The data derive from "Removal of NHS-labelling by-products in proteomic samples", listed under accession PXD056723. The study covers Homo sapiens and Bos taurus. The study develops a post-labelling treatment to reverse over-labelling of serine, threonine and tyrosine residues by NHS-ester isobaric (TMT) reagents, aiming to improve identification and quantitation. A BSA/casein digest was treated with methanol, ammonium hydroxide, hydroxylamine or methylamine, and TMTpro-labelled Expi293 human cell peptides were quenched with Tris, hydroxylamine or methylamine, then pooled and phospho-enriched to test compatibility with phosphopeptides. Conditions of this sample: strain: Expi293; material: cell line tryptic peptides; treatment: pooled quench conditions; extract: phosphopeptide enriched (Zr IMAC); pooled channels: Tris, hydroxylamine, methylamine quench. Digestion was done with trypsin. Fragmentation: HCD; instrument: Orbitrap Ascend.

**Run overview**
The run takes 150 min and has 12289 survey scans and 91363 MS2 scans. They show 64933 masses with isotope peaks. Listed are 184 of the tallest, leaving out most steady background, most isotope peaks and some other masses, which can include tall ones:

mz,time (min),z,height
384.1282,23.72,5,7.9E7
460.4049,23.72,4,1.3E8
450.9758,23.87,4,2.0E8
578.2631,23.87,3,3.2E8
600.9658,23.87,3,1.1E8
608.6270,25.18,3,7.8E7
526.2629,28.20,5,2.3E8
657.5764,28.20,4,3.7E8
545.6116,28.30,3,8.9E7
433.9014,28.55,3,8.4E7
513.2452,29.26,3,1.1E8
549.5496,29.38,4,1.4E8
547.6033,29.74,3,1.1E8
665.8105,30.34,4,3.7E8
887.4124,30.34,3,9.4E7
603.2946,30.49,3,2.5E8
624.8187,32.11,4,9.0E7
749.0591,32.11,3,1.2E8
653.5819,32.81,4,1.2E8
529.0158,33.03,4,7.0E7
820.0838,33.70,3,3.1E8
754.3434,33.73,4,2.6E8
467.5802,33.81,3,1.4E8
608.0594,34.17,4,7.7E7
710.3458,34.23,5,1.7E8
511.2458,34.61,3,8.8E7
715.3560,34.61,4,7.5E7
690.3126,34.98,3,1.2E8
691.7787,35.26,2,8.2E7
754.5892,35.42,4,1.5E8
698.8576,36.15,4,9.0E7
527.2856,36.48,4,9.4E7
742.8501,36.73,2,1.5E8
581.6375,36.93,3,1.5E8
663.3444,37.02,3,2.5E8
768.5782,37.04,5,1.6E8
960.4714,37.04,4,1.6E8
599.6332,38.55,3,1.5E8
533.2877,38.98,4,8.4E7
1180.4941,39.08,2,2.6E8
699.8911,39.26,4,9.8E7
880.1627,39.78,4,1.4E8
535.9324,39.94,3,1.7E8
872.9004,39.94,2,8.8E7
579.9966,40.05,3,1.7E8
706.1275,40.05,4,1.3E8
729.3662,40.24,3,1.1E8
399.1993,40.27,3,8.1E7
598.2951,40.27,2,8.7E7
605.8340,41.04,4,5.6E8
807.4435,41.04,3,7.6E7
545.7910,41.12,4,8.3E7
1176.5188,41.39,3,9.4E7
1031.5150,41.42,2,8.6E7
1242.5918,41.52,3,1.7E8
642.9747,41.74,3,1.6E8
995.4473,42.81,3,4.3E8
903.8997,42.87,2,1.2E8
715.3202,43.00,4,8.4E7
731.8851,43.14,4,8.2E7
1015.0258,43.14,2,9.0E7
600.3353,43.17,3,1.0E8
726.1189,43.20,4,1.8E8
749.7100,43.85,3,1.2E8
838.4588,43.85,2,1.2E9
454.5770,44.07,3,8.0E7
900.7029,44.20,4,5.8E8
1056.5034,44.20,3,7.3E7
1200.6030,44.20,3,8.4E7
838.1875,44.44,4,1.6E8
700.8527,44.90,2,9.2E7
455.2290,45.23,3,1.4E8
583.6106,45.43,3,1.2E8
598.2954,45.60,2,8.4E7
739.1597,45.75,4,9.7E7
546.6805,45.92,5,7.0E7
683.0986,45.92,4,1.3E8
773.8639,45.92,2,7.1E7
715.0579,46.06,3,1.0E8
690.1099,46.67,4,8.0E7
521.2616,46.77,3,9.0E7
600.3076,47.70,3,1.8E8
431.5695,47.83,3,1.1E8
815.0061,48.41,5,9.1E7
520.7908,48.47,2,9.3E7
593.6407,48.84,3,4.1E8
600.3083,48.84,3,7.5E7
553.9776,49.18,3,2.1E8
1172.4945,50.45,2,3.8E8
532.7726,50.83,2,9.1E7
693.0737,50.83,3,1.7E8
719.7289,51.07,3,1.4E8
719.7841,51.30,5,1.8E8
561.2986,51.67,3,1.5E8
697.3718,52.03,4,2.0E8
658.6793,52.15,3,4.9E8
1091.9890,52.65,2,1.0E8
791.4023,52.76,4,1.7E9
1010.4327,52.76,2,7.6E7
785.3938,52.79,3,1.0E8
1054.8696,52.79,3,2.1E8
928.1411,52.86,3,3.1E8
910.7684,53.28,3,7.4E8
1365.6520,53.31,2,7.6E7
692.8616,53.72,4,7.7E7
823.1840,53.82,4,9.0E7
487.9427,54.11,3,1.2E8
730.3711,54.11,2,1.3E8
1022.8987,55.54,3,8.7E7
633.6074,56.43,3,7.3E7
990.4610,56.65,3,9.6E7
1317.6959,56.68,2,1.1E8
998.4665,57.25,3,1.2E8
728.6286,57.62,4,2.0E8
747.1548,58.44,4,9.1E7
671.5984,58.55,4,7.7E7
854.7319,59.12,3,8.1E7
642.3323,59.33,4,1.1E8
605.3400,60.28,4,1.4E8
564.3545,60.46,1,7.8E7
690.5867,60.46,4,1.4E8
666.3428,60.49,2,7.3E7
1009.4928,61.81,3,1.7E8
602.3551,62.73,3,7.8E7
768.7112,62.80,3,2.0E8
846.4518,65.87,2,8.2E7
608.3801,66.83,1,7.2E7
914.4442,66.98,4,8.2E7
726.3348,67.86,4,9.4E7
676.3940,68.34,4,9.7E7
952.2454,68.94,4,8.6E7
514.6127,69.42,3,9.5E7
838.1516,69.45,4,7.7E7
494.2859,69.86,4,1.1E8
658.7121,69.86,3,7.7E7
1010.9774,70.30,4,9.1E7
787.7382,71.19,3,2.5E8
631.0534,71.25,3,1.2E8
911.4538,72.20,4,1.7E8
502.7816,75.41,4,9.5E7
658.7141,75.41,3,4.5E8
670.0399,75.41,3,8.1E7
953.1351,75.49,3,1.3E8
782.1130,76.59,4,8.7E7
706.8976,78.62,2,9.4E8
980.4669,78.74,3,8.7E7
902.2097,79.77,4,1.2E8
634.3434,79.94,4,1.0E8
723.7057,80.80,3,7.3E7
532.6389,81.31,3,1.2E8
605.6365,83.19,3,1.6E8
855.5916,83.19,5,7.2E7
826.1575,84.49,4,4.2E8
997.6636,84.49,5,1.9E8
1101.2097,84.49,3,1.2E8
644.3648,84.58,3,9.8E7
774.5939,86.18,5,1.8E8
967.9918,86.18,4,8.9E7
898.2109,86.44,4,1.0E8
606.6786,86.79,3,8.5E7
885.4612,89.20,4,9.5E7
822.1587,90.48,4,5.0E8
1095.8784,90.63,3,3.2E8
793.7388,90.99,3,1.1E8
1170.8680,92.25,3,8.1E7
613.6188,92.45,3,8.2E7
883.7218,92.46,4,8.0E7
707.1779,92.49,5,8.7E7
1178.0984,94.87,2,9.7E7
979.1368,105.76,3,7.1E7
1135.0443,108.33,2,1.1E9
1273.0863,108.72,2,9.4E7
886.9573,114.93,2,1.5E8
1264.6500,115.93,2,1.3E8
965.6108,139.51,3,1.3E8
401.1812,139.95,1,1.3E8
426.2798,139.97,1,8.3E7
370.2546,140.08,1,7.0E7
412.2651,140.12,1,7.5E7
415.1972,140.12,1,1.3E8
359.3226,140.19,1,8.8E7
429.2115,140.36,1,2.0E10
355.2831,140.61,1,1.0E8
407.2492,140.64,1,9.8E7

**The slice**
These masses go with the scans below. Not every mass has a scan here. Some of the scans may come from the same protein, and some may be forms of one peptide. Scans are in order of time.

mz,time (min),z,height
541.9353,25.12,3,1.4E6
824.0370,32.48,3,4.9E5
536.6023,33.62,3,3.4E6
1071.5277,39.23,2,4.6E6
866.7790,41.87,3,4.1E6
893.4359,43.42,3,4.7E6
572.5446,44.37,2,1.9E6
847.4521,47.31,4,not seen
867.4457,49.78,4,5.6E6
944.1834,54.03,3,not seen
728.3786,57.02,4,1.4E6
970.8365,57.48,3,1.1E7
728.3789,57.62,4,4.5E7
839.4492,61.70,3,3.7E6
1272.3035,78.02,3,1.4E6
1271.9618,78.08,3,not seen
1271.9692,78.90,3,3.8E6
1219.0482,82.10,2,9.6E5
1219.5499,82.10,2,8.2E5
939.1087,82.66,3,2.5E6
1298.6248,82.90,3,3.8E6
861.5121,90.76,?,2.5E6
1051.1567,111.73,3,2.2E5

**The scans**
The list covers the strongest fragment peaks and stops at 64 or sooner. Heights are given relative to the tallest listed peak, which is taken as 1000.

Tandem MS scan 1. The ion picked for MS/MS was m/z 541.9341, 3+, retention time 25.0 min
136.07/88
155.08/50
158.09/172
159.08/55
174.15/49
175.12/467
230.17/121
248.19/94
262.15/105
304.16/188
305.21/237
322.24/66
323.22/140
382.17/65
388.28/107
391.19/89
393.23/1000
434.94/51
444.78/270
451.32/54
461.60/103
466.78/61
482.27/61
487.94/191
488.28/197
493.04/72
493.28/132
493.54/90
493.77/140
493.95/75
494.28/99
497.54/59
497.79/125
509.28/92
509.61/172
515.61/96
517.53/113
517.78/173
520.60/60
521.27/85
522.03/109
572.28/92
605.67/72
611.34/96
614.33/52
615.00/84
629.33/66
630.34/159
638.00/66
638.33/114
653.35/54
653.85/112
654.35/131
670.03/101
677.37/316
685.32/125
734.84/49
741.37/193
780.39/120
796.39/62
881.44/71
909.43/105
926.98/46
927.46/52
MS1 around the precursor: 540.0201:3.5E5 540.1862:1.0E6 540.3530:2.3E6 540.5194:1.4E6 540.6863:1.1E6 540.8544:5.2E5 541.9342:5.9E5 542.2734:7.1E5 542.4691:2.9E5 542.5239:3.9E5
Peak labels: {"175.12": "y1", "741.37": "y7", "158.09": "y1-NH3", "393.23": "b5-H3PO4 2+", "509.28": "p-H3PO4 3+", "520.60": "p-CH4SO 3+", "305.21": "cleaved tag"}
Likeliest peptide: (tmtpro)-SRGPT(ph)PPAM(ox)GPR (toss-up, 50%) / (tmtpro)-S(ph)RGPTPPAM(ox)GPR (long shot, 10%)
Too few site-determining ions to place the modification firmly.

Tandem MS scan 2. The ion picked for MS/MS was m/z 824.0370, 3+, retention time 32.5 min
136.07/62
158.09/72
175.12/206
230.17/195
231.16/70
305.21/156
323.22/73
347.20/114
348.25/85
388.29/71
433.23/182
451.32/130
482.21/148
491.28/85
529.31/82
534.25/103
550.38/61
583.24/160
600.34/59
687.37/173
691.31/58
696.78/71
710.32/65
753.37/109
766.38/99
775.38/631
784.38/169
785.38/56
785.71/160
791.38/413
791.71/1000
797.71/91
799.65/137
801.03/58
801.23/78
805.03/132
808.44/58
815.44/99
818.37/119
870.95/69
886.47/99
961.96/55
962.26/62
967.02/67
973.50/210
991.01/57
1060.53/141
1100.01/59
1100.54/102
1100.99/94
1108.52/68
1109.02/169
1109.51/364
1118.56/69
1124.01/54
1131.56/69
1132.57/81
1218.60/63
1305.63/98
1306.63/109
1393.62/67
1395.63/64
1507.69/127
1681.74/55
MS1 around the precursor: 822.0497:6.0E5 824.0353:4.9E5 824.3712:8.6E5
Peak labels: {"175.12": "y1", "600.34": "y6", "687.37": "y7", "815.44": "y8", "886.47": "y9", "973.50": "y10", "1060.53": "y11", "1131.56": "y12", "1218.60": "y13", "1305.63": "y14", "1507.69": "y16", "231.16": "b1 2+", "791.38": "b3", "482.21": "b5 2+", "583.24": "b7 2+", "158.09": "y1-NH3", "347.20": "b3-H3PO4 2+", "433.23": "b5-H3PO4 2+", "534.25": "b7-H3PO4 2+", "696.78": "b10-H2O 2+", "818.37": "p-NH3 3+", "136.07": "immonium Y", "305.21": "cleaved tag", "1306.63": "y14 M+1"}
Likeliest peptide: (tmtpro)-RYS(ph)GDSDSSASSAQSGPLGTR (near certain, 99%)

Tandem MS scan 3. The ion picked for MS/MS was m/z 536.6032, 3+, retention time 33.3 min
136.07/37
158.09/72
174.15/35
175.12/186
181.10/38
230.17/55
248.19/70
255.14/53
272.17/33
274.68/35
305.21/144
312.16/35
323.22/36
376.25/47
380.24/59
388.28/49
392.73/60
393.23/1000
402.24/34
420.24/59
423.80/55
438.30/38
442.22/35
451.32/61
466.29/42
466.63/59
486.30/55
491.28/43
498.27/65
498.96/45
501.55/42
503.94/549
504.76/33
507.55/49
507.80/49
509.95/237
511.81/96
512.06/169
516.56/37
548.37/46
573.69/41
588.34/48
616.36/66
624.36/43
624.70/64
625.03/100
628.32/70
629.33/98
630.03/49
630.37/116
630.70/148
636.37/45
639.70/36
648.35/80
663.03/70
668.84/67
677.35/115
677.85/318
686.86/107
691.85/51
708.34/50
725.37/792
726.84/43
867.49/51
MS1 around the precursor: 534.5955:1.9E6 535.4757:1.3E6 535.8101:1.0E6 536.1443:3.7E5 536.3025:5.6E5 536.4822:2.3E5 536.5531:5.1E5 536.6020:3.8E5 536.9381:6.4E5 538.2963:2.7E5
Peak labels: {"175.12": "y1", "272.17": "y2", "628.32": "y6", "725.37": "y7", "274.68": "b2 2+", "442.22": "b5 2+", "158.09": "y1-NH3", "255.14": "y2-NH3", "312.16": "y3-NH3", "708.34": "y7-NH3", "588.34": "b3-NH3", "393.23": "b5-H3PO4 2+", "503.94": "p-H3PO4 3+", "305.21": "cleaved tag"}
Likeliest peptide: (tmtpro)-SRGPT(ph)PPAMGPR (very likely, 90%)

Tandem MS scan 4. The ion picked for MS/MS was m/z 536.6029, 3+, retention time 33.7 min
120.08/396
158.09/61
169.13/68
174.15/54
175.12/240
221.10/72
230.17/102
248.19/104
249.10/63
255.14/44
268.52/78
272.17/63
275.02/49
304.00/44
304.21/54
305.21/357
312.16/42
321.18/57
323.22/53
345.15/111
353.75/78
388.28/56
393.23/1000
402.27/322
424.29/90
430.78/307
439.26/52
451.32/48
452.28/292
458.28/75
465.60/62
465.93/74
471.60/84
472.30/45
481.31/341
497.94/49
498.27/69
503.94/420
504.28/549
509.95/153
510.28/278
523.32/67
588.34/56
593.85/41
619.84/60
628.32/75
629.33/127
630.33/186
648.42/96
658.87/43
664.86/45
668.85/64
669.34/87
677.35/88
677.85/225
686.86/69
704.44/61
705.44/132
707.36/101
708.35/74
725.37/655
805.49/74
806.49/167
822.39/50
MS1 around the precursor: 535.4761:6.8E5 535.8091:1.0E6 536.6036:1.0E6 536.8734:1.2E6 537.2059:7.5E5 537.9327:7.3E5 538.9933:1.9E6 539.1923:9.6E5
Same precursor as scan 3 and at about the same time. Shared peaks include that scan's y1, y2, y6 and y7.
Peak labels: {"175.12": "y1", "272.17": "y2", "628.32": "y6", "725.37": "y7", "158.09": "y1-NH3", "255.14": "y2-NH3", "312.16": "y3-NH3", "708.35": "y7-NH3", "588.34": "b3-NH3", "393.23": "b5-H3PO4 2+", "619.84": "b10-H3PO4 2+", "503.94": "p-H3PO4 3+", "305.21": "cleaved tag", "504.28": "p-H3PO4 3+ M+1"}
Likeliest peptide: (tmtpro)-SRGPT(ph)PPAMGPR (very likely, 85%) / (tmtpro)-S(ph)RGPTPPAMGPR (long shot, 5%)
Too few site-determining ions to place the modification firmly.

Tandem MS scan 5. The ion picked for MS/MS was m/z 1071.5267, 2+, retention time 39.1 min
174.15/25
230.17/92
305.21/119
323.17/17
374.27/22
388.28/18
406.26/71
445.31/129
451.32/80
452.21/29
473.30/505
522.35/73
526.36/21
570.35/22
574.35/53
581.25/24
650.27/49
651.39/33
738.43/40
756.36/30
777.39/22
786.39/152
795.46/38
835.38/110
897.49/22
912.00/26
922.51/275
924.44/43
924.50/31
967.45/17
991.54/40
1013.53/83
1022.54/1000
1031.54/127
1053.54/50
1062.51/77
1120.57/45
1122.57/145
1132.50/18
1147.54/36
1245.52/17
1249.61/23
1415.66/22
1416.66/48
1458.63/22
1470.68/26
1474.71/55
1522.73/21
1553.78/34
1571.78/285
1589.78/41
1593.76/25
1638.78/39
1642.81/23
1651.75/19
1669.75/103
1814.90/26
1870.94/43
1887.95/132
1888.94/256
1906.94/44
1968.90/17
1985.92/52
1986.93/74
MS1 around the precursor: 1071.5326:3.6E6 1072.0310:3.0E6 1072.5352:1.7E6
Peak labels: {"451.32": "y1", "522.35": "y2", "651.39": "y3", "738.43": "y4", "922.51": "y6", "1669.75": "y12", "835.38": "y12 2+", "473.30": "b2", "570.35": "b3", "795.46": "b5", "924.50": "b6", "1053.54": "b7", "991.54": "y7-H3PO4", "1120.57": "y8-H3PO4", "1249.61": "y9-H3PO4", "1458.63": "y10-NH3", "1474.71": "y11-H3PO4", "1571.78": "y12-H3PO4", "1651.75": "y12-H2O", "786.39": "y12-H3PO4 2+", "1642.81": "y13-H3PO4", "1122.57": "b8-H3PO4", "1522.73": "b12-H3PO4", "1593.76": "b13-H3PO4", "374.27": "a1", "445.31": "a2", "1022.54": "p-H3PO4 2+", "1062.51": "p-H2O 2+", "323.17": "int. PPQ", "452.21": "int. PPQE", "581.25": "int. PPQEE", "305.21": "cleaved tag"}
Likeliest peptide: (tmtpro)-PAPPQEES(ph)PSSEAK(tmtpro) (near certain, 99%)

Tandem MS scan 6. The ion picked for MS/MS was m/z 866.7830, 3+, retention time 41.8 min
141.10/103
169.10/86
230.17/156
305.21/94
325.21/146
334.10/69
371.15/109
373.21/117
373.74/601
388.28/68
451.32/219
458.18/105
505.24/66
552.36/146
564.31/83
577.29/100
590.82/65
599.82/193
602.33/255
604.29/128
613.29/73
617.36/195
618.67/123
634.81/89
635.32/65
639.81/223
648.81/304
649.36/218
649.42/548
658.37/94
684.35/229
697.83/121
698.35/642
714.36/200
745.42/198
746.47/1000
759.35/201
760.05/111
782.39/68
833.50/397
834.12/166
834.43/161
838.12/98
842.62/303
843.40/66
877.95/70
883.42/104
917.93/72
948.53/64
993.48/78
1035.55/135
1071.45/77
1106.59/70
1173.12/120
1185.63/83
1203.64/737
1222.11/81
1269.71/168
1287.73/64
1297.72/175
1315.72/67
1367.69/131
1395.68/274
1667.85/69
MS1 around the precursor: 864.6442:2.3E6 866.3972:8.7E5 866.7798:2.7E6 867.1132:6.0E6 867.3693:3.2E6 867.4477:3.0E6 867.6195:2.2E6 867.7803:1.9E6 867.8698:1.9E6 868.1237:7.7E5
Peak labels: {"451.32": "y1", "552.36": "y2", "649.42": "y3", "325.21": "y3 2+", "746.47": "y4", "373.74": "y4 2+", "833.50": "y5", "948.53": "y6", "1035.55": "y7", "1106.59": "y8", "1203.64": "y9", "602.33": "y9 2+", "843.40": "b4", "613.29": "b8 2+", "648.81": "b9 2+", "1395.68": "b10", "698.35": "b10 2+", "782.39": "b12 2+", "883.42": "b14 2+", "1185.63": "y9-H2O", "617.36": "b3-H3PO4", "745.42": "b4-H3PO4", "373.21": "b4-H3PO4 2+", "505.24": "b6-H2O 2+", "564.31": "b8-H3PO4 2+", "604.29": "b8-H2O 2+", "599.82": "b9-H3PO4 2+", "639.81": "b9-H2O 2+", "1297.72": "b10-H3PO4", "649.36": "b10-H3PO4 2+", "1667.85": "b14-H3PO4", "834.43": "b14-H3PO4 2+", "877.95": "b15-H3PO4 2+", "917.93": "b15-H2O 2+", "1367.69": "a10", "834.12": "p-H3PO4 3+", "141.10": "int. PA-CO", "169.10": "int. PA", "371.15": "int. PASD", "458.18": "int. PASDS", "305.21": "cleaved tag"}
Likeliest peptide: (tmtpro)-RS(ph)SQPSPTAVPASDSPPTK(tmtpro) (toss-up, 50%) / (tmtpro)-RSS(ph)QPSPTAVPASDSPPTK(tmtpro) (toss-up, 45%)
Too few site-determining ions to place the modification firmly.

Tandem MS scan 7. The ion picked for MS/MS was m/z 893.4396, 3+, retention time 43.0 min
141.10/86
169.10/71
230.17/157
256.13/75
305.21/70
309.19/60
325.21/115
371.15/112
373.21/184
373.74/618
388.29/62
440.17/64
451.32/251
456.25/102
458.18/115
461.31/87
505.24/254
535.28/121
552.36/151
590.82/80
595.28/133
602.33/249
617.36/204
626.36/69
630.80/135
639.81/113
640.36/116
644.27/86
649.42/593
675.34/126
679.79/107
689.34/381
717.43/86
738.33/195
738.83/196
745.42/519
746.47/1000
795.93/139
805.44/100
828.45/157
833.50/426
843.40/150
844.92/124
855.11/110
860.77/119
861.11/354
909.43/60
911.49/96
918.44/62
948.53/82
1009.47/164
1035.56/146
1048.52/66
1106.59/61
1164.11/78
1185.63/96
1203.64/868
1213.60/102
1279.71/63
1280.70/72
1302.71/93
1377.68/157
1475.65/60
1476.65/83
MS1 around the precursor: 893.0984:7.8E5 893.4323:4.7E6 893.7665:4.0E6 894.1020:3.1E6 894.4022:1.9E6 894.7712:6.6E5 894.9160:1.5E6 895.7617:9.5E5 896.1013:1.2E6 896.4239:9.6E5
Peak labels: {"451.32": "y1", "552.36": "y2", "649.42": "y3", "325.21": "y3 2+", "746.47": "y4", "373.74": "y4 2+", "833.50": "y5", "948.53": "y6", "1035.56": "y7", "1106.59": "y8", "1203.64": "y9", "602.33": "y9 2+", "1302.71": "y10", "461.31": "b1", "843.40": "b4", "1475.65": "b10", "738.33": "b10 2+", "1185.63": "y9-H2O", "617.36": "b3-H3PO4", "309.19": "b3-H3PO4 2+", "745.42": "b4-H3PO4", "373.21": "b4-H3PO4 2+", "1009.47": "b6-H3PO4", "505.24": "b6-H3PO4 2+", "644.27": "b8-H2O 2+", "639.81": "b9-H3PO4 2+", "679.79": "b9-H2O 2+", "1377.68": "b10-H3PO4", "689.34": "b10-H3PO4 2+", "860.77": "p-H3PO4 3+", "141.10": "int. PA-CO", "169.10": "int. PA", "256.13": "int. PAS", "371.15": "int. PASD", "458.18": "int. PASDS", "305.21": "cleaved tag", "738.83": "b10 2+ M+1", "861.11": "p-H3PO4 3+ M+1", "1476.65": "b10 M+1"}
Likeliest peptide: (tmtpro)-RSS(ph)QPS(ph)PTAVPASDSPPTK(tmtpro) (toss-up, 50%) / (tmtpro)-RS(ph)SQPS(ph)PTAVPASDSPPTK(tmtpro) (toss-up, 50%)
Too few site-determining ions to place the modification firmly.

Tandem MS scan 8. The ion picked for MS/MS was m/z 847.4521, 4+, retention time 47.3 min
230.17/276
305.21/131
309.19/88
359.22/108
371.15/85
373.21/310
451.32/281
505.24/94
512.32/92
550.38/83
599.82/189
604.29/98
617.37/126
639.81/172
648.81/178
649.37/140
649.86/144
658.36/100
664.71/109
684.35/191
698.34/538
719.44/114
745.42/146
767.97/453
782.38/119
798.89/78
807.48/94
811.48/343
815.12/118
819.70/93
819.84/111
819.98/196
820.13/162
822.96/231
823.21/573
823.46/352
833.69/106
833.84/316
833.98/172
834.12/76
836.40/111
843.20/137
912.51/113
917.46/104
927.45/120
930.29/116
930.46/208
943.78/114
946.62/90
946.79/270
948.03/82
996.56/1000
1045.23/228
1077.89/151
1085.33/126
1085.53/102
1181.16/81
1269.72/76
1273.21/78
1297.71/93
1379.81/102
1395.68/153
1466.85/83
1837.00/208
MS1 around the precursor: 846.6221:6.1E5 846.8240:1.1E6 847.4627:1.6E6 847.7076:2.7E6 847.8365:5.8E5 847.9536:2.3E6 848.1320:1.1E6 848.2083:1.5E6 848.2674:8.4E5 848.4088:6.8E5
Peak labels: {"451.32": "y1", "550.38": "y2", "807.48": "y4", "719.44": "y7 2+", "767.97": "y8 2+", "512.32": "y8 3+", "811.48": "y9 2+", "912.51": "y11 2+", "948.03": "y12 2+", "996.56": "y13 2+", "664.71": "y13 3+", "648.81": "b9 2+", "1395.68": "b10", "698.34": "b10 2+", "782.38": "b12 2+", "617.37": "b3-H3PO4", "309.19": "b3-H3PO4 2+", "745.42": "b4-H3PO4", "373.21": "b4-H3PO4 2+", "505.24": "b6-H2O 2+", "604.29": "b8-H2O 2+", "599.82": "b9-H3PO4 2+", "639.81": "b9-H2O 2+", "1297.71": "b10-H3PO4", "822.96": "p-H3PO4 4+", "843.20": "p-NH3 4+", "371.15": "int. PASD", "305.21": "cleaved tag", "823.21": "p-H3PO4 4+ M+1", "823.46": "p-H3PO4 4+ M+2"}
Likeliest peptide: (tmtpro)-RSS(ph)QPSPTAVPASDSPPTK(tmtpro)QEVK(tmtpro) (toss-up, 55%) / (tmtpro)-RS(ph)SQPSPTAVPASDSPPTK(tmtpro)QEVK(tmtpro) (toss-up, 40%)
Too few site-determining ions to place the modification firmly.

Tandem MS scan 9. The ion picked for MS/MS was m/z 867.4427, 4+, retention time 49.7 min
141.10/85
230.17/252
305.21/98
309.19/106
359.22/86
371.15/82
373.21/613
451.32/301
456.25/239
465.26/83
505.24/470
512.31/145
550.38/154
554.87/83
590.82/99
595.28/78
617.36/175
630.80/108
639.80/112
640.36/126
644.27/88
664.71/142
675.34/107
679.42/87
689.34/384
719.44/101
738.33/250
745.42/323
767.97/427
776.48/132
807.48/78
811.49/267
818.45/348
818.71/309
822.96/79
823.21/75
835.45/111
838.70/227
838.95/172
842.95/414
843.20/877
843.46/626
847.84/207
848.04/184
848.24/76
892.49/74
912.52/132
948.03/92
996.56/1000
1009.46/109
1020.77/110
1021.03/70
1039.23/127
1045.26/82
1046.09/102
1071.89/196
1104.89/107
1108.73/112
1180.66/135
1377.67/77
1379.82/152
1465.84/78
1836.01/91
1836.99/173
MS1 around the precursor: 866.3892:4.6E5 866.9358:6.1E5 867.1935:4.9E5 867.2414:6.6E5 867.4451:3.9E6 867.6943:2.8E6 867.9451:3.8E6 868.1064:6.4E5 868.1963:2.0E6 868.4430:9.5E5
Peak labels: {"451.32": "y1", "550.38": "y2", "679.42": "y3", "807.48": "y4", "719.44": "y7 2+", "767.97": "y8 2+", "512.31": "y8 3+", "811.49": "y9 2+", "912.52": "y11 2+", "948.03": "y12 2+", "996.56": "y13 2+", "664.71": "y13 3+", "1046.09": "y14 2+", "1180.66": "y17 2+", "738.33": "b10 2+", "617.36": "b3-H3PO4", "309.19": "b3-H3PO4 2+", "745.42": "b4-H3PO4", "373.21": "b4-H3PO4 2+", "1009.46": "b6-H3PO4", "505.24": "b6-H3PO4 2+", "644.27": "b8-H2O 2+", "639.80": "b9-H3PO4 2+", "1377.67": "b10-H3PO4", "689.34": "b10-H3PO4 2+", "842.95": "p-H3PO4 4+", "371.15": "int. PASD", "305.21": "cleaved tag", "843.20": "p-H3PO4 4+ M+1", "843.46": "p-H3PO4 4+ M+2"}
Likeliest peptide: (tmtpro)-RSS(ph)QPS(ph)PTAVPASDSPPTK(tmtpro)QEVK(tmtpro) (likely, 65%) / (tmtpro)-RS(ph)SQPS(ph)PTAVPASDSPPTK(tmtpro)QEVK(tmtpro) (long shot, 35%)
Too few site-determining ions to place the modification firmly.

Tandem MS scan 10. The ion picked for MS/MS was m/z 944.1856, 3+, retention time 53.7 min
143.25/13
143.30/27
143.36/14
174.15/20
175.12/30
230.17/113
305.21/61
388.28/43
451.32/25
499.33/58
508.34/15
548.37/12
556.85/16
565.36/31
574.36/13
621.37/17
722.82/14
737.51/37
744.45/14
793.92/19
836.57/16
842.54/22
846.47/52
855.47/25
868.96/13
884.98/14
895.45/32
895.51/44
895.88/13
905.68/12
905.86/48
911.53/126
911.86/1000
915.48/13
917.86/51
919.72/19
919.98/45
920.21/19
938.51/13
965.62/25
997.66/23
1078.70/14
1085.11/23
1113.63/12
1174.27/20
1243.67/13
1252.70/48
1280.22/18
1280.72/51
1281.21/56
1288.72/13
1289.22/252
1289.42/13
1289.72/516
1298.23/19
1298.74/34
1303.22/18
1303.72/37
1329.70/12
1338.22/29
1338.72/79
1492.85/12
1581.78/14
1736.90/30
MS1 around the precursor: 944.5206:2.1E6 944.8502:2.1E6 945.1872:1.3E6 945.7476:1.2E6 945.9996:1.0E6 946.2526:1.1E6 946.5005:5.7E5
Peak labels: {"451.32": "y1", "565.36": "y2", "997.66": "y3", "499.33": "y3 2+", "556.85": "y4 2+", "965.62": "b3", "305.21": "cleaved tag"}
Likeliest peptide: (tmtpro)-DIK(tmtpro)EM(ox)SEEMDK(tmtpro)NK(tmtpro) with an M+1 precursor (toss-up, 45%) / (tmtpro)-DIK(tmtpro)EMSEEM(ox)DK(tmtpro)NK(tmtpro) with an M+1 precursor (long shot, 35%)
Too few site-determining ions to place the modification firmly.

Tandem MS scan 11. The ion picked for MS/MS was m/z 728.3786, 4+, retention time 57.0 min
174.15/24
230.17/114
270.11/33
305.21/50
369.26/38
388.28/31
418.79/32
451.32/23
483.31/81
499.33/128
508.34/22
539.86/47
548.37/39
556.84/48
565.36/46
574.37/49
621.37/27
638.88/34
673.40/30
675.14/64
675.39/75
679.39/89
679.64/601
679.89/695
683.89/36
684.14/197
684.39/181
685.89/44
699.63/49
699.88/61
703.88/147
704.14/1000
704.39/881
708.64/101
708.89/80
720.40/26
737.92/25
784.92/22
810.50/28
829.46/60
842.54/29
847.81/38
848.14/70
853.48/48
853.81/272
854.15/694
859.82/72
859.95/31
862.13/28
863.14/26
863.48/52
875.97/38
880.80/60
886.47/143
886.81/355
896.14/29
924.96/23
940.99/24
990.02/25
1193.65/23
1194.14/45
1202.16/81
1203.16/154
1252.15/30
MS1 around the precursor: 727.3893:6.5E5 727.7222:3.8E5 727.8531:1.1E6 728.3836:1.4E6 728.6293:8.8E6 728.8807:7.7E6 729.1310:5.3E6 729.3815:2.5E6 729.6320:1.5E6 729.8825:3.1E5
Peak labels: {"451.32": "y1", "565.36": "y2", "499.33": "y3 2+", "556.84": "y4 2+", "483.31": "b3 2+", "305.21": "cleaved tag"}
Likeliest peptide: (tmtpro)-DIK(tmtpro)EM(ox)S(ph)EEMDK(tmtpro)NK(tmtpro) with an M+1 precursor (toss-up, 55%) / (tmtpro)-DIK(tmtpro)EMS(ph)EEM(ox)DK(tmtpro)NK(tmtpro) with an M+1 precursor (long shot, 35%)
Too few site-determining ions to place the modification firmly.

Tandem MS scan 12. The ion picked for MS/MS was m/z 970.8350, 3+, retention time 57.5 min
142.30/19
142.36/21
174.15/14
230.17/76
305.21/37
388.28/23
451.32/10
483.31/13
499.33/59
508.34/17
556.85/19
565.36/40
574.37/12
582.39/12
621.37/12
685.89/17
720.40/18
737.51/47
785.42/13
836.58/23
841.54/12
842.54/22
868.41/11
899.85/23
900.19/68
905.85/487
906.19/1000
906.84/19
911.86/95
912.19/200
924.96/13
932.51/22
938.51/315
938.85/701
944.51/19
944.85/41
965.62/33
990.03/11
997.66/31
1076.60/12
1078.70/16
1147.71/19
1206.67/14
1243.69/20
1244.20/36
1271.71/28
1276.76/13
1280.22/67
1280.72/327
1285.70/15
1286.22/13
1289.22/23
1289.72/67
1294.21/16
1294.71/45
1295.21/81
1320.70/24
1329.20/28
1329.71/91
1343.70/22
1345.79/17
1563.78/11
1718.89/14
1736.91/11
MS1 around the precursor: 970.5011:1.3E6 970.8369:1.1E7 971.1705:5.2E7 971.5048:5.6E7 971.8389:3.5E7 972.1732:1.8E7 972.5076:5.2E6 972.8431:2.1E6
Peak labels: {"451.32": "y1", "565.36": "y2", "997.66": "y3", "499.33": "y3 2+", "556.85": "y4 2+", "965.62": "b3", "483.31": "b3 2+", "1294.71": "b6-H3PO4", "305.21": "cleaved tag"}
Likeliest peptide: (tmtpro)-DIK(tmtpro)EMS(ph)EEM(ox)DK(tmtpro)NK(tmtpro) with an M+1 precursor (likely, 70%) / (tmtpro)-DIK(tmtpro)EM(ox)S(ph)EEMDK(tmtpro)NK(tmtpro) with an M+1 precursor (long shot, 10%)
Too few site-determining ions to place the modification firmly.

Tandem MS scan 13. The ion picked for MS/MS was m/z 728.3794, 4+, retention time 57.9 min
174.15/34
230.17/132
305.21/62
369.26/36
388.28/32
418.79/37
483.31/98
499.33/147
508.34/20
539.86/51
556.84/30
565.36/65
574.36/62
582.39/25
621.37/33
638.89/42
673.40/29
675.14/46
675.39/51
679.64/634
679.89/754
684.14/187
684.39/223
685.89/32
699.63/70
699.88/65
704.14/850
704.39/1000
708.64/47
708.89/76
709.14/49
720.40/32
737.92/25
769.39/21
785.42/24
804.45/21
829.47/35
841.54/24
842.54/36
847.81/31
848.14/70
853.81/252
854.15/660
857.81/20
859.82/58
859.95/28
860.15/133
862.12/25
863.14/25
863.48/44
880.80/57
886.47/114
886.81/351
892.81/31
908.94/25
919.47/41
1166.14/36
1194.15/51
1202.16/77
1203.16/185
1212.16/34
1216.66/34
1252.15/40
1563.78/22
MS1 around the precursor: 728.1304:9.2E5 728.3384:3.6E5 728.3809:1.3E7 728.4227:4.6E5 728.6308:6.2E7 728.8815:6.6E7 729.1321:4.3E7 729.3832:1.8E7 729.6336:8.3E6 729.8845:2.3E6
Peak labels: {"565.36": "y2", "499.33": "y3 2+", "556.84": "y4 2+", "483.31": "b3 2+", "621.37": "y5-H2O 2+", "685.89": "y6-H2O 2+", "305.21": "cleaved tag"}
Likeliest peptide: (tmtpro)-DIK(tmtpro)EMS(ph)EEM(ox)DK(tmtpro)NK(tmtpro) with an M+1 precursor (toss-up, 40%) / (tmtpro)-DIK(tmtpro)EM(ox)S(ph)EEMDK(tmtpro)NK(tmtpro) with an M+1 precursor (long shot, 35%)
Too few site-determining ions to place the modification firmly.

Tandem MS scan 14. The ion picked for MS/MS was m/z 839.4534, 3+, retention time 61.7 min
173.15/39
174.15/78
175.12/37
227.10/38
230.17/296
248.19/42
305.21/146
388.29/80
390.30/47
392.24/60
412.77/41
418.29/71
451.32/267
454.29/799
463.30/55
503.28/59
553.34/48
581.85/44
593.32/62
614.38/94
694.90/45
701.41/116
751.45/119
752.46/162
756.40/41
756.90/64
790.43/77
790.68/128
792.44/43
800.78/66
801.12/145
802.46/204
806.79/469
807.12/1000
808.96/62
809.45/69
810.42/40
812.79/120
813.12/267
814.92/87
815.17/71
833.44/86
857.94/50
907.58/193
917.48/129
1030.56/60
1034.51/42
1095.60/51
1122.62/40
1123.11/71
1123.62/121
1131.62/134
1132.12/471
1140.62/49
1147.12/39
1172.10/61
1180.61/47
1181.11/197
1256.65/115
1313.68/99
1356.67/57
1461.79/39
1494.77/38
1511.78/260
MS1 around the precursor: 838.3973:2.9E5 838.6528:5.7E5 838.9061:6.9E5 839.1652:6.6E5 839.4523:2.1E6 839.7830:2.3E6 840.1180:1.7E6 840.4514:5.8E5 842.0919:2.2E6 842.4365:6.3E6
Peak labels: {"451.32": "y1", "614.38": "y2", "701.41": "y3", "802.46": "y4", "917.48": "y5", "1030.56": "y6", "1256.65": "y8", "1313.68": "y9", "1511.78": "y11", "756.40": "y11 2+", "392.24": "b1", "412.77": "b2 2+", "503.28": "b3 2+", "857.94": "b10 2+", "907.58": "b3-H3PO4", "454.29": "b3-H3PO4 2+", "553.34": "b5-H3PO4 2+", "593.32": "b5-H2O 2+", "581.85": "b6-H3PO4 2+", "694.90": "b8-H3PO4 2+", "808.96": "b10-H3PO4 2+", "806.79": "p-H3PO4 3+", "833.44": "p-H2O 3+", "227.10": "int. PE", "305.21": "cleaved tag", "756.90": "y11 2+ M+1", "807.12": "p-H3PO4 3+ M+1", "809.45": "b10-H3PO4 2+ M+1"}
Likeliest peptide: (tmtpro)-SK(tmtpro)T(ph)PTGPELDTSYK(tmtpro) (near certain, 99%)

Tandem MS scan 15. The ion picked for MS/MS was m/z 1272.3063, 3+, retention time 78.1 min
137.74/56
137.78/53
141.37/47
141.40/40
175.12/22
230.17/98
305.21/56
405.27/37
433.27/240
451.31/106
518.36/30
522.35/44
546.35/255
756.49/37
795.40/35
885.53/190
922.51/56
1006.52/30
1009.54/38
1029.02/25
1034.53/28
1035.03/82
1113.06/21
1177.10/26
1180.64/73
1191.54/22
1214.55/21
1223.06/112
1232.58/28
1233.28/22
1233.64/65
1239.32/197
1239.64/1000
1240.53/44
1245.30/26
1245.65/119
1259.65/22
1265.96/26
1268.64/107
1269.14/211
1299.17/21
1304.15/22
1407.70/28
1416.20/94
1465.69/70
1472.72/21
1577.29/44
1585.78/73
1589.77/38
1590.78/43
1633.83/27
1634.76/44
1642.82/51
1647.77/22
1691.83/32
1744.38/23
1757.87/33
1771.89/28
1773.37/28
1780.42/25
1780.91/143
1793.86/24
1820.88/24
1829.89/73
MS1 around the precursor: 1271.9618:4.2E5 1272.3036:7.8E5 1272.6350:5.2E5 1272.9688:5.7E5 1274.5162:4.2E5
Peak labels: {"451.31": "y1", "522.35": "y2", "922.51": "y6", "1009.54": "y7", "1589.77": "y12", "795.40": "y12 2+", "1757.87": "y14", "1034.53": "y17 2+", "1268.64": "y22 2+", "1634.76": "y28 2+", "433.27": "b1", "546.35": "b2", "756.49": "b4", "885.53": "b5", "1647.77": "b12", "1029.02": "b16 2+", "1113.06": "b18 2+", "1642.82": "y13-H2O", "1259.65": "y22-H2O 2+", "1416.20": "y25-H3PO4 2+", "1585.78": "y28-H3PO4 2+", "1180.64": "b8-H3PO4", "405.27": "a1", "518.36": "a2", "1239.32": "p-H3PO4 3+", "1265.96": "p-H2O 3+", "305.21": "cleaved tag", "1035.03": "y17 2+ M+1", "1239.64": "p-H3PO4 3+ M+1", "1269.14": "y22 2+ M+1", "1590.78": "y12 M+1"}
Likeliest peptide: (tmtpro)-QLPLEPES(ph)PSGQVGPRPAPPQEESPSSEAK(tmtpro) with an M+1 precursor (very likely, 90%)

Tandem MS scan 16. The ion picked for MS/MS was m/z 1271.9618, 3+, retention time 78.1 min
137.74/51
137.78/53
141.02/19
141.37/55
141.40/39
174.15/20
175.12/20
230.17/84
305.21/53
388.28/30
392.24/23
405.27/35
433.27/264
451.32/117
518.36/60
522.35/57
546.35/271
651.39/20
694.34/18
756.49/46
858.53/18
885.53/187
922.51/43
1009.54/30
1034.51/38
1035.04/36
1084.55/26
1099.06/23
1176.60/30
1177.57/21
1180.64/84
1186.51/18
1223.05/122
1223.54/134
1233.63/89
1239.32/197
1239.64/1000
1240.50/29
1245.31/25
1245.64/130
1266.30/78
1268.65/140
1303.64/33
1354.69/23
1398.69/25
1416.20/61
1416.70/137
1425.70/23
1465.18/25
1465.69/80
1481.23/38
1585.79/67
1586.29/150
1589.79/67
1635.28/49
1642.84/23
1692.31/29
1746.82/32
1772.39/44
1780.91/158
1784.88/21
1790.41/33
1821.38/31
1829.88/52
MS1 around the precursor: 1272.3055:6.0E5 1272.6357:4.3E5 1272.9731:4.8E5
Relative to scan 5, this peptide measures about 1671.82 Da heavier. Shared peaks include scan 5's y1, y2, y3 and y6.
Peak labels: {"451.32": "y1", "522.35": "y2", "651.39": "y3", "922.51": "y6", "1009.54": "y7", "1589.79": "y12", "1034.51": "y17 2+", "1176.60": "y20 2+", "1268.65": "y22 2+", "1465.18": "y25 2+", "433.27": "b1", "546.35": "b2", "756.49": "b4", "885.53": "b5", "1416.20": "y25-H3PO4 2+", "1585.79": "y28-H3PO4 2+", "1180.64": "b8-H3PO4", "405.27": "a1", "518.36": "a2", "1239.32": "p-H3PO4 3+", "1266.30": "p-NH3 3+", "305.21": "cleaved tag", "1416.70": "y25-H3PO4 2+ M+1", "1465.69": "y25 2+ M+1", "1586.29": "y28-H3PO4 2+ M+1"}
Likeliest peptide: (tmtpro)-QLPLEPES(ph)PSGQVGPRPAPPQEESPSSEAK(tmtpro) (very likely, 90%)

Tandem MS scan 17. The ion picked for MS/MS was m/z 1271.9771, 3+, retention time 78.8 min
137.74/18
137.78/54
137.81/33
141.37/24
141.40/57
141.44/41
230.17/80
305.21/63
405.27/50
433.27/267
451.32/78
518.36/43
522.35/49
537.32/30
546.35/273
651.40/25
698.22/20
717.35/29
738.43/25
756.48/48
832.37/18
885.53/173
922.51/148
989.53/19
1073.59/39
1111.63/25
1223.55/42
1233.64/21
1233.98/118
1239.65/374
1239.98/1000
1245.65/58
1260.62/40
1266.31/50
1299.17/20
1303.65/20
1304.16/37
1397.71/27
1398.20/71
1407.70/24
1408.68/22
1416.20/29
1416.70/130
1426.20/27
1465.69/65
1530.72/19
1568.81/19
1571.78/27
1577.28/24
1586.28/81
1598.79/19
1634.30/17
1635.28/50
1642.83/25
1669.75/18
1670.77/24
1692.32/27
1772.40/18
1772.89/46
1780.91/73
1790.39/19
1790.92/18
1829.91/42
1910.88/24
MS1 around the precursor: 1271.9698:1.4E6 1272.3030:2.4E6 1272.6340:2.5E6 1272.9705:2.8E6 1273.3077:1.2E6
The same precursor as scan 16. A modification may sit on another residue here, which would move the fragments between the two sites. The peaks in common include scan 16's b1, b2, b4, b5, y1, y2, y3 and y6.
Peak labels: {"451.32": "y1", "522.35": "y2", "651.40": "y3", "738.43": "y4", "922.51": "y6", "1669.75": "y12", "433.27": "b1", "546.35": "b2", "756.48": "b4", "885.53": "b5", "1111.63": "b7", "1571.78": "y12-H3PO4", "1416.20": "y25-H3PO4 2+", "1397.71": "b24-H3PO4 2+", "405.27": "a1", "518.36": "a2", "305.21": "cleaved tag", "1398.20": "b24-H3PO4 2+ M+1"}
Likeliest peptide: (tmtpro)-QLPLEPESPSGQVGPRPAPPQEES(ph)PSSEAK(tmtpro) (very likely, 85%)

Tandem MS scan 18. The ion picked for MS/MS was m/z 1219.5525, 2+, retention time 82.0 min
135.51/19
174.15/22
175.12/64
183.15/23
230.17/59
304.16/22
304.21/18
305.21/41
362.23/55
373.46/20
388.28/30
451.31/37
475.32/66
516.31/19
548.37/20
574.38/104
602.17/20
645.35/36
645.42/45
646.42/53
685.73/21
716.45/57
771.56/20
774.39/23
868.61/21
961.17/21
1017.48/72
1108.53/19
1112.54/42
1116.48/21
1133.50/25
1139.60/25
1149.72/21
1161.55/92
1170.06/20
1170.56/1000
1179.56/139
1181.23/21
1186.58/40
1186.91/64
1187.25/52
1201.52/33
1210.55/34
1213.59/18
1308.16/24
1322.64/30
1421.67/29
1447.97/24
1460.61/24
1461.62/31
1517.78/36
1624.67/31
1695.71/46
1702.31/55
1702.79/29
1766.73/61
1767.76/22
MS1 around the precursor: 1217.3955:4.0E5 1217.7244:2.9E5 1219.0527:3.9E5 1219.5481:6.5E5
Peak labels: {"175.12": "y1", "304.16": "y2", "516.31": "y4", "645.35": "y5", "774.39": "y6", "1017.48": "y8", "362.23": "b1", "475.32": "b2", "574.38": "b3", "645.42": "b4", "716.45": "b5", "1201.52": "y10-H3PO4", "1322.64": "b11-H3PO4", "1170.06": "p-H3PO4 2+", "305.21": "cleaved tag", "646.42": "b4 M+1", "1170.56": "p-H3PO4 2+ M+1"}
Likeliest peptide: (tmtpro)-GLVAAYSGDS(ph)DNEEELVER with an M+1 precursor (likely, 70%) / (tmtpro)-GLVAAYS(ph)GDSDNEEELVER with an M+1 precursor (long shot, 30%)
Too few site-determining ions to place the modification firmly.

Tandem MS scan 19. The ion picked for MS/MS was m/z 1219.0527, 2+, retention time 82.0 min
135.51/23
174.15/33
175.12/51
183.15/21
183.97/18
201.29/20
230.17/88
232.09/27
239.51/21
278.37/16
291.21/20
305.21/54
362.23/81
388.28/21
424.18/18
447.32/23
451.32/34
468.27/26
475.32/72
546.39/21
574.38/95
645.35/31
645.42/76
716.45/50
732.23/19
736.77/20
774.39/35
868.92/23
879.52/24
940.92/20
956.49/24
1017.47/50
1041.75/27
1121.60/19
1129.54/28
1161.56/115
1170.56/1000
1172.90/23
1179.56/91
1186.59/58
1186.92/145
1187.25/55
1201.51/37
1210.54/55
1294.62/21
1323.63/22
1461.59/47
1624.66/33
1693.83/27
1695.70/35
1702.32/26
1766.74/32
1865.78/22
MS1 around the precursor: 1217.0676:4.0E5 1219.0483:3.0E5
Peak labels: {"175.12": "y1", "645.35": "y5", "774.39": "y6", "1017.47": "y8", "362.23": "b1", "475.32": "b2", "574.38": "b3", "645.42": "b4", "716.45": "b5", "879.52": "b6", "1201.51": "y10-H3PO4", "447.32": "a2", "546.39": "a3", "1210.54": "p-NH3 2+", "305.21": "cleaved tag"}
Likeliest peptide: (tmtpro)-GLVAAYSGDS(ph)DNEEELVER (likely, 65%) / (tmtpro)-GLVAAYS(ph)GDSDNEEELVER (long shot, 35%)
Too few site-determining ions to place the modification firmly.

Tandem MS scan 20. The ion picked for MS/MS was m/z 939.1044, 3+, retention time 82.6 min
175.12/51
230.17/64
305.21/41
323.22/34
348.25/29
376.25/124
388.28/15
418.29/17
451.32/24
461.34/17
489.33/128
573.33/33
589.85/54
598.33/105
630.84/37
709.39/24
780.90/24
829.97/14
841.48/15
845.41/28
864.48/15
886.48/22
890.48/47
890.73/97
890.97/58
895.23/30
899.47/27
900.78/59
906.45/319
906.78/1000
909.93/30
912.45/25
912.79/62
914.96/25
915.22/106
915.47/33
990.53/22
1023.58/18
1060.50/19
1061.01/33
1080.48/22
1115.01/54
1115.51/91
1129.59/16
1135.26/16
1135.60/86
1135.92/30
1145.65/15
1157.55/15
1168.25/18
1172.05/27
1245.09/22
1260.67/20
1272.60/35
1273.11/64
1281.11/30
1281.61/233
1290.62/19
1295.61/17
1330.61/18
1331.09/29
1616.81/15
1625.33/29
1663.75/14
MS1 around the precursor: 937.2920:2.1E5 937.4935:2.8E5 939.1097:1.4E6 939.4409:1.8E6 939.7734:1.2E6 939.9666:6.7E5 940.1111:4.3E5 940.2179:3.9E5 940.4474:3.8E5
Peak labels: {"175.12": "y1", "598.33": "y4", "1145.65": "y6", "573.33": "y6 2+", "1260.67": "y7", "630.84": "y7 2+", "780.90": "y10 2+", "845.41": "y11 2+", "909.93": "y12 2+", "376.25": "b1", "489.33": "b2", "1115.01": "y16-H3PO4 2+", "899.47": "b6-H3PO4", "1157.55": "b8-H3PO4", "1060.50": "b14-H3PO4 2+", "348.25": "a1", "461.34": "a2", "906.45": "p-H3PO4 3+", "305.21": "cleaved tag", "906.78": "p-H3PO4 3+ M+1", "1061.01": "b14-H3PO4 2+ M+1", "1115.51": "y16-H3PO4 2+ M+1"}
Likeliest peptide: (tmtpro)-ALPS(ph)EDEEGQDDK(tmtpro)DFYLR (near certain, 99%)

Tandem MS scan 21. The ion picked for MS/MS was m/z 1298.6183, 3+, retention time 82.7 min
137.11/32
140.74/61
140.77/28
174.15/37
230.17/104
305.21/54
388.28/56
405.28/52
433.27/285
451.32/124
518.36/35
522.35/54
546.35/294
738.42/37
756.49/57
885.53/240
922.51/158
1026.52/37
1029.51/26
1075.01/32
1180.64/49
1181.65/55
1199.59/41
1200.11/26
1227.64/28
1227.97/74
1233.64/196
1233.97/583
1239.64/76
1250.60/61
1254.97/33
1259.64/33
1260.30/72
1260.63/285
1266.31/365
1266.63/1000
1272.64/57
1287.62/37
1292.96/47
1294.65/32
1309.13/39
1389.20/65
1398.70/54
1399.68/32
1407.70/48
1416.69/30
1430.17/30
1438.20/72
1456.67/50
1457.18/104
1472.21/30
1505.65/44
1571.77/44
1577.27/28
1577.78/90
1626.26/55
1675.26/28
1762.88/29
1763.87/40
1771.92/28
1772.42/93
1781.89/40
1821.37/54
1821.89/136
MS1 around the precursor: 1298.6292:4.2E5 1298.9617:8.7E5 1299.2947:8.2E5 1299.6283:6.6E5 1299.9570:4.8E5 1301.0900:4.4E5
Against scan 17, this peptide measures about 79.92 Da heavier. Shared peaks include that scan's b1, b2, b4, b5, y1, y2, y4 and y6.
Peak labels: {"451.32": "y1", "522.35": "y2", "738.42": "y4", "922.51": "y6", "433.27": "b1", "546.35": "b2", "756.49": "b4", "885.53": "b5", "1571.77": "y12-H3PO4", "1259.64": "y22-H3PO4 2+", "1180.64": "b8-H3PO4", "405.28": "a1", "518.36": "a2", "1292.96": "p-NH3 3+", "305.21": "cleaved tag", "1181.65": "b8-H3PO4 M+1"}
Likeliest peptide: (tmtpro)-QLPLEPES(ph)PSGQVGPRPAPPQEES(ph)PSSEAK(tmtpro) (very likely, 85%)

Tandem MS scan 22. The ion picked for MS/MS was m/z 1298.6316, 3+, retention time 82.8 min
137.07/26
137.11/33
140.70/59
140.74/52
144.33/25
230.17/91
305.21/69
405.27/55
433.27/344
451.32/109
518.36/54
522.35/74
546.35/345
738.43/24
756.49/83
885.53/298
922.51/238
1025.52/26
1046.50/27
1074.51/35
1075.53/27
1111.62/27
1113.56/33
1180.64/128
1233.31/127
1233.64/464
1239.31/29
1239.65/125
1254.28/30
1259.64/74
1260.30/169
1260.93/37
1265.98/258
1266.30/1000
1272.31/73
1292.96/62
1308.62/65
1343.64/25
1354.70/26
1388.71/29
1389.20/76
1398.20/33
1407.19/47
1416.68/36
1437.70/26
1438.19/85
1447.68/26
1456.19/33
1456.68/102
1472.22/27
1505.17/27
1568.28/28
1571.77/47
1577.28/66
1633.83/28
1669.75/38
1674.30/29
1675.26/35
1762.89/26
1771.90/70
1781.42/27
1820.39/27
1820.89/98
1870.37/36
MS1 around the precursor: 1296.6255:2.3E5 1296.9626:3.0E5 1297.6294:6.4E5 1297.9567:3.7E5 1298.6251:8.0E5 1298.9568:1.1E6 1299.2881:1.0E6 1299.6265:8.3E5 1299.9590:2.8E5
Same precursor as scan 21 and at about the same time. Shared peaks include scan 21's b1, b2, b4, b5, y1, y2, y4 and y6.
Peak labels: {"451.32": "y1", "522.35": "y2", "738.43": "y4", "922.51": "y6", "1669.75": "y12", "1074.51": "y17 2+", "1308.62": "y22 2+", "1505.17": "y25 2+", "433.27": "b1", "546.35": "b2", "756.49": "b4", "885.53": "b5", "1111.62": "b7", "1571.77": "y12-H3PO4", "1025.52": "y17-H3PO4 2+", "1259.64": "y22-H3PO4 2+", "1456.19": "y25-H3PO4 2+", "1180.64": "b8-H3PO4", "1437.70": "b24-H3PO4 2+", "405.27": "a1", "518.36": "a2", "305.21": "cleaved tag", "1438.19": "b24-H3PO4 2+ M+1", "1456.68": "y25-H3PO4 2+ M+1"}
Likeliest peptide: (tmtpro)-QLPLEPES(ph)PSGQVGPRPAPPQEES(ph)PSSEAK(tmtpro) (very likely, 90%)

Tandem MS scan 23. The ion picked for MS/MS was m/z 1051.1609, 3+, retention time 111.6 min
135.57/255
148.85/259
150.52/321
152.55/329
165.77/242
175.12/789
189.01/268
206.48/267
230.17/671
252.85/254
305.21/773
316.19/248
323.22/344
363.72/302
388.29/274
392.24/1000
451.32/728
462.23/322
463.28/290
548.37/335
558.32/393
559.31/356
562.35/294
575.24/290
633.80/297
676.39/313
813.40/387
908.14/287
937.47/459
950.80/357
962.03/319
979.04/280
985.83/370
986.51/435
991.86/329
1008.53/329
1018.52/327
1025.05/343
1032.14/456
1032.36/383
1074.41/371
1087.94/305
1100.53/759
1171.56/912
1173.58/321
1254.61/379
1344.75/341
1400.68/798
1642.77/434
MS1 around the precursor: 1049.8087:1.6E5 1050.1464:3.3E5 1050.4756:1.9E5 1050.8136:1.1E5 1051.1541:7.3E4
Peak labels: {"175.12": "y1", "462.23": "y4", "937.47": "y8", "1100.53": "y9", "1171.56": "y10", "392.24": "b1", "558.32": "b3-H3PO4", "305.21": "cleaved tag"}
Likeliest peptide: (tmtpro)-SPS(ph)PVANTDASVNQDIAYYQALSAER (very likely, 85%)

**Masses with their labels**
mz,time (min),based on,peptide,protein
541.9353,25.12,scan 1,(tmtpro)-SRGPT(ph)PPAM(ox)GPR (uncertain),"MAP7D1, if the peptide is right"
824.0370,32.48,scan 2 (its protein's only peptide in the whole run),(tmtpro)-RYS(ph)GDSDSSASSAQSGPLGTR,GAS2L1 (rests on one peptide)
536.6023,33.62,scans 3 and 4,(tmtpro)-SRGPT(ph)PPAMGPR,MAP7D1
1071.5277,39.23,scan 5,(tmtpro)-PAPPQEES(ph)PSSEAK(tmtpro),MAP7D1
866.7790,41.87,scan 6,(tmtpro)-RS(ph)SQPSPTAVPASDSPPTK(tmtpro) (site uncertain),MAP7D1
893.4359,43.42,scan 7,(tmtpro)-RSS(ph)QPS(ph)PTAVPASDSPPTK(tmtpro) (site uncertain),MAP7D1
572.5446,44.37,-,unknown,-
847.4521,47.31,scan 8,(tmtpro)-RSS(ph)QPSPTAVPASDSPPTK(tmtpro)QEVK(tmtpro) (site uncertain),MAP7D1
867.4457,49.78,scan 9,(tmtpro)-RSS(ph)QPS(ph)PTAVPASDSPPTK(tmtpro)QEVK(tmtpro) (site uncertain),MAP7D1
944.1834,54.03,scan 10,(tmtpro)-DIK(tmtpro)EM(ox)SEEMDK(tmtpro)NK(tmtpro) with an M+1 precursor (only a guess),"SYNE1, if the peptide is right"
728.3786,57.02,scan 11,(tmtpro)-DIK(tmtpro)EM(ox)S(ph)EEMDK(tmtpro)NK(tmtpro) with an M+1 precursor (site uncertain),SYNE1
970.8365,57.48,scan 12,(tmtpro)-DIK(tmtpro)EMS(ph)EEM(ox)DK(tmtpro)NK(tmtpro) with an M+1 precursor (uncertain),"SYNE1, if the peptide is right"
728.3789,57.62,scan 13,(tmtpro)-DIK(tmtpro)EMS(ph)EEM(ox)DK(tmtpro)NK(tmtpro) with an M+1 precursor (only a guess),"SYNE1, if the peptide is right"
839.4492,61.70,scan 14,(tmtpro)-SK(tmtpro)T(ph)PTGPELDTSYK(tmtpro),SYNE1
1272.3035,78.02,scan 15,(tmtpro)-QLPLEPES(ph)PSGQVGPRPAPPQEESPSSEAK(tmtpro) with an M+1 precursor,MAP7D1
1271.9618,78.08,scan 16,(tmtpro)-QLPLEPES(ph)PSGQVGPRPAPPQEESPSSEAK(tmtpro),MAP7D1
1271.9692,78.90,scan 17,(tmtpro)-QLPLEPESPSGQVGPRPAPPQEES(ph)PSSEAK(tmtpro),MAP7D1
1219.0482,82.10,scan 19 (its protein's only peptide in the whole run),(tmtpro)-GLVAAYSGDS(ph)DNEEELVER (site uncertain),RBM5 (rests on one peptide)
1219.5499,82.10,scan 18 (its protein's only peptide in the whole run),(tmtpro)-GLVAAYSGDS(ph)DNEEELVER with an M+1 precursor (site uncertain),RBM5 (rests on one peptide)
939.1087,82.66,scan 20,(tmtpro)-ALPS(ph)EDEEGQDDK(tmtpro)DFYLR,SYNE1
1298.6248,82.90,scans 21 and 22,(tmtpro)-QLPLEPES(ph)PSGQVGPRPAPPQEES(ph)PSSEAK(tmtpro),MAP7D1
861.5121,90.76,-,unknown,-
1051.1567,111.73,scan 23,(tmtpro)-SPS(ph)PVANTDASVNQDIAYYQALSAER,SYNE1

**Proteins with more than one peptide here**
- Scans 3, 4, 5, 6, 7, 8, 9, 15, 16, 17, 21 and 22: 5 peptides of MAP7 domain-containing protein 1 (MAP7D1, Q3KQU3). These scans cover residues 63-104 and 111-133 of its 841 residues. Scan 1 may belong here too.
- Scans 11, 14, 20 and 23: 4 peptides of Nesprin-1 (SYNE1, Q8NF91). These scans cover residues 5881-5906, 6425-6437, 8302-8319 and 8358-8371 of its 8797 residues. Scans 10, 12 and 13 may belong here too.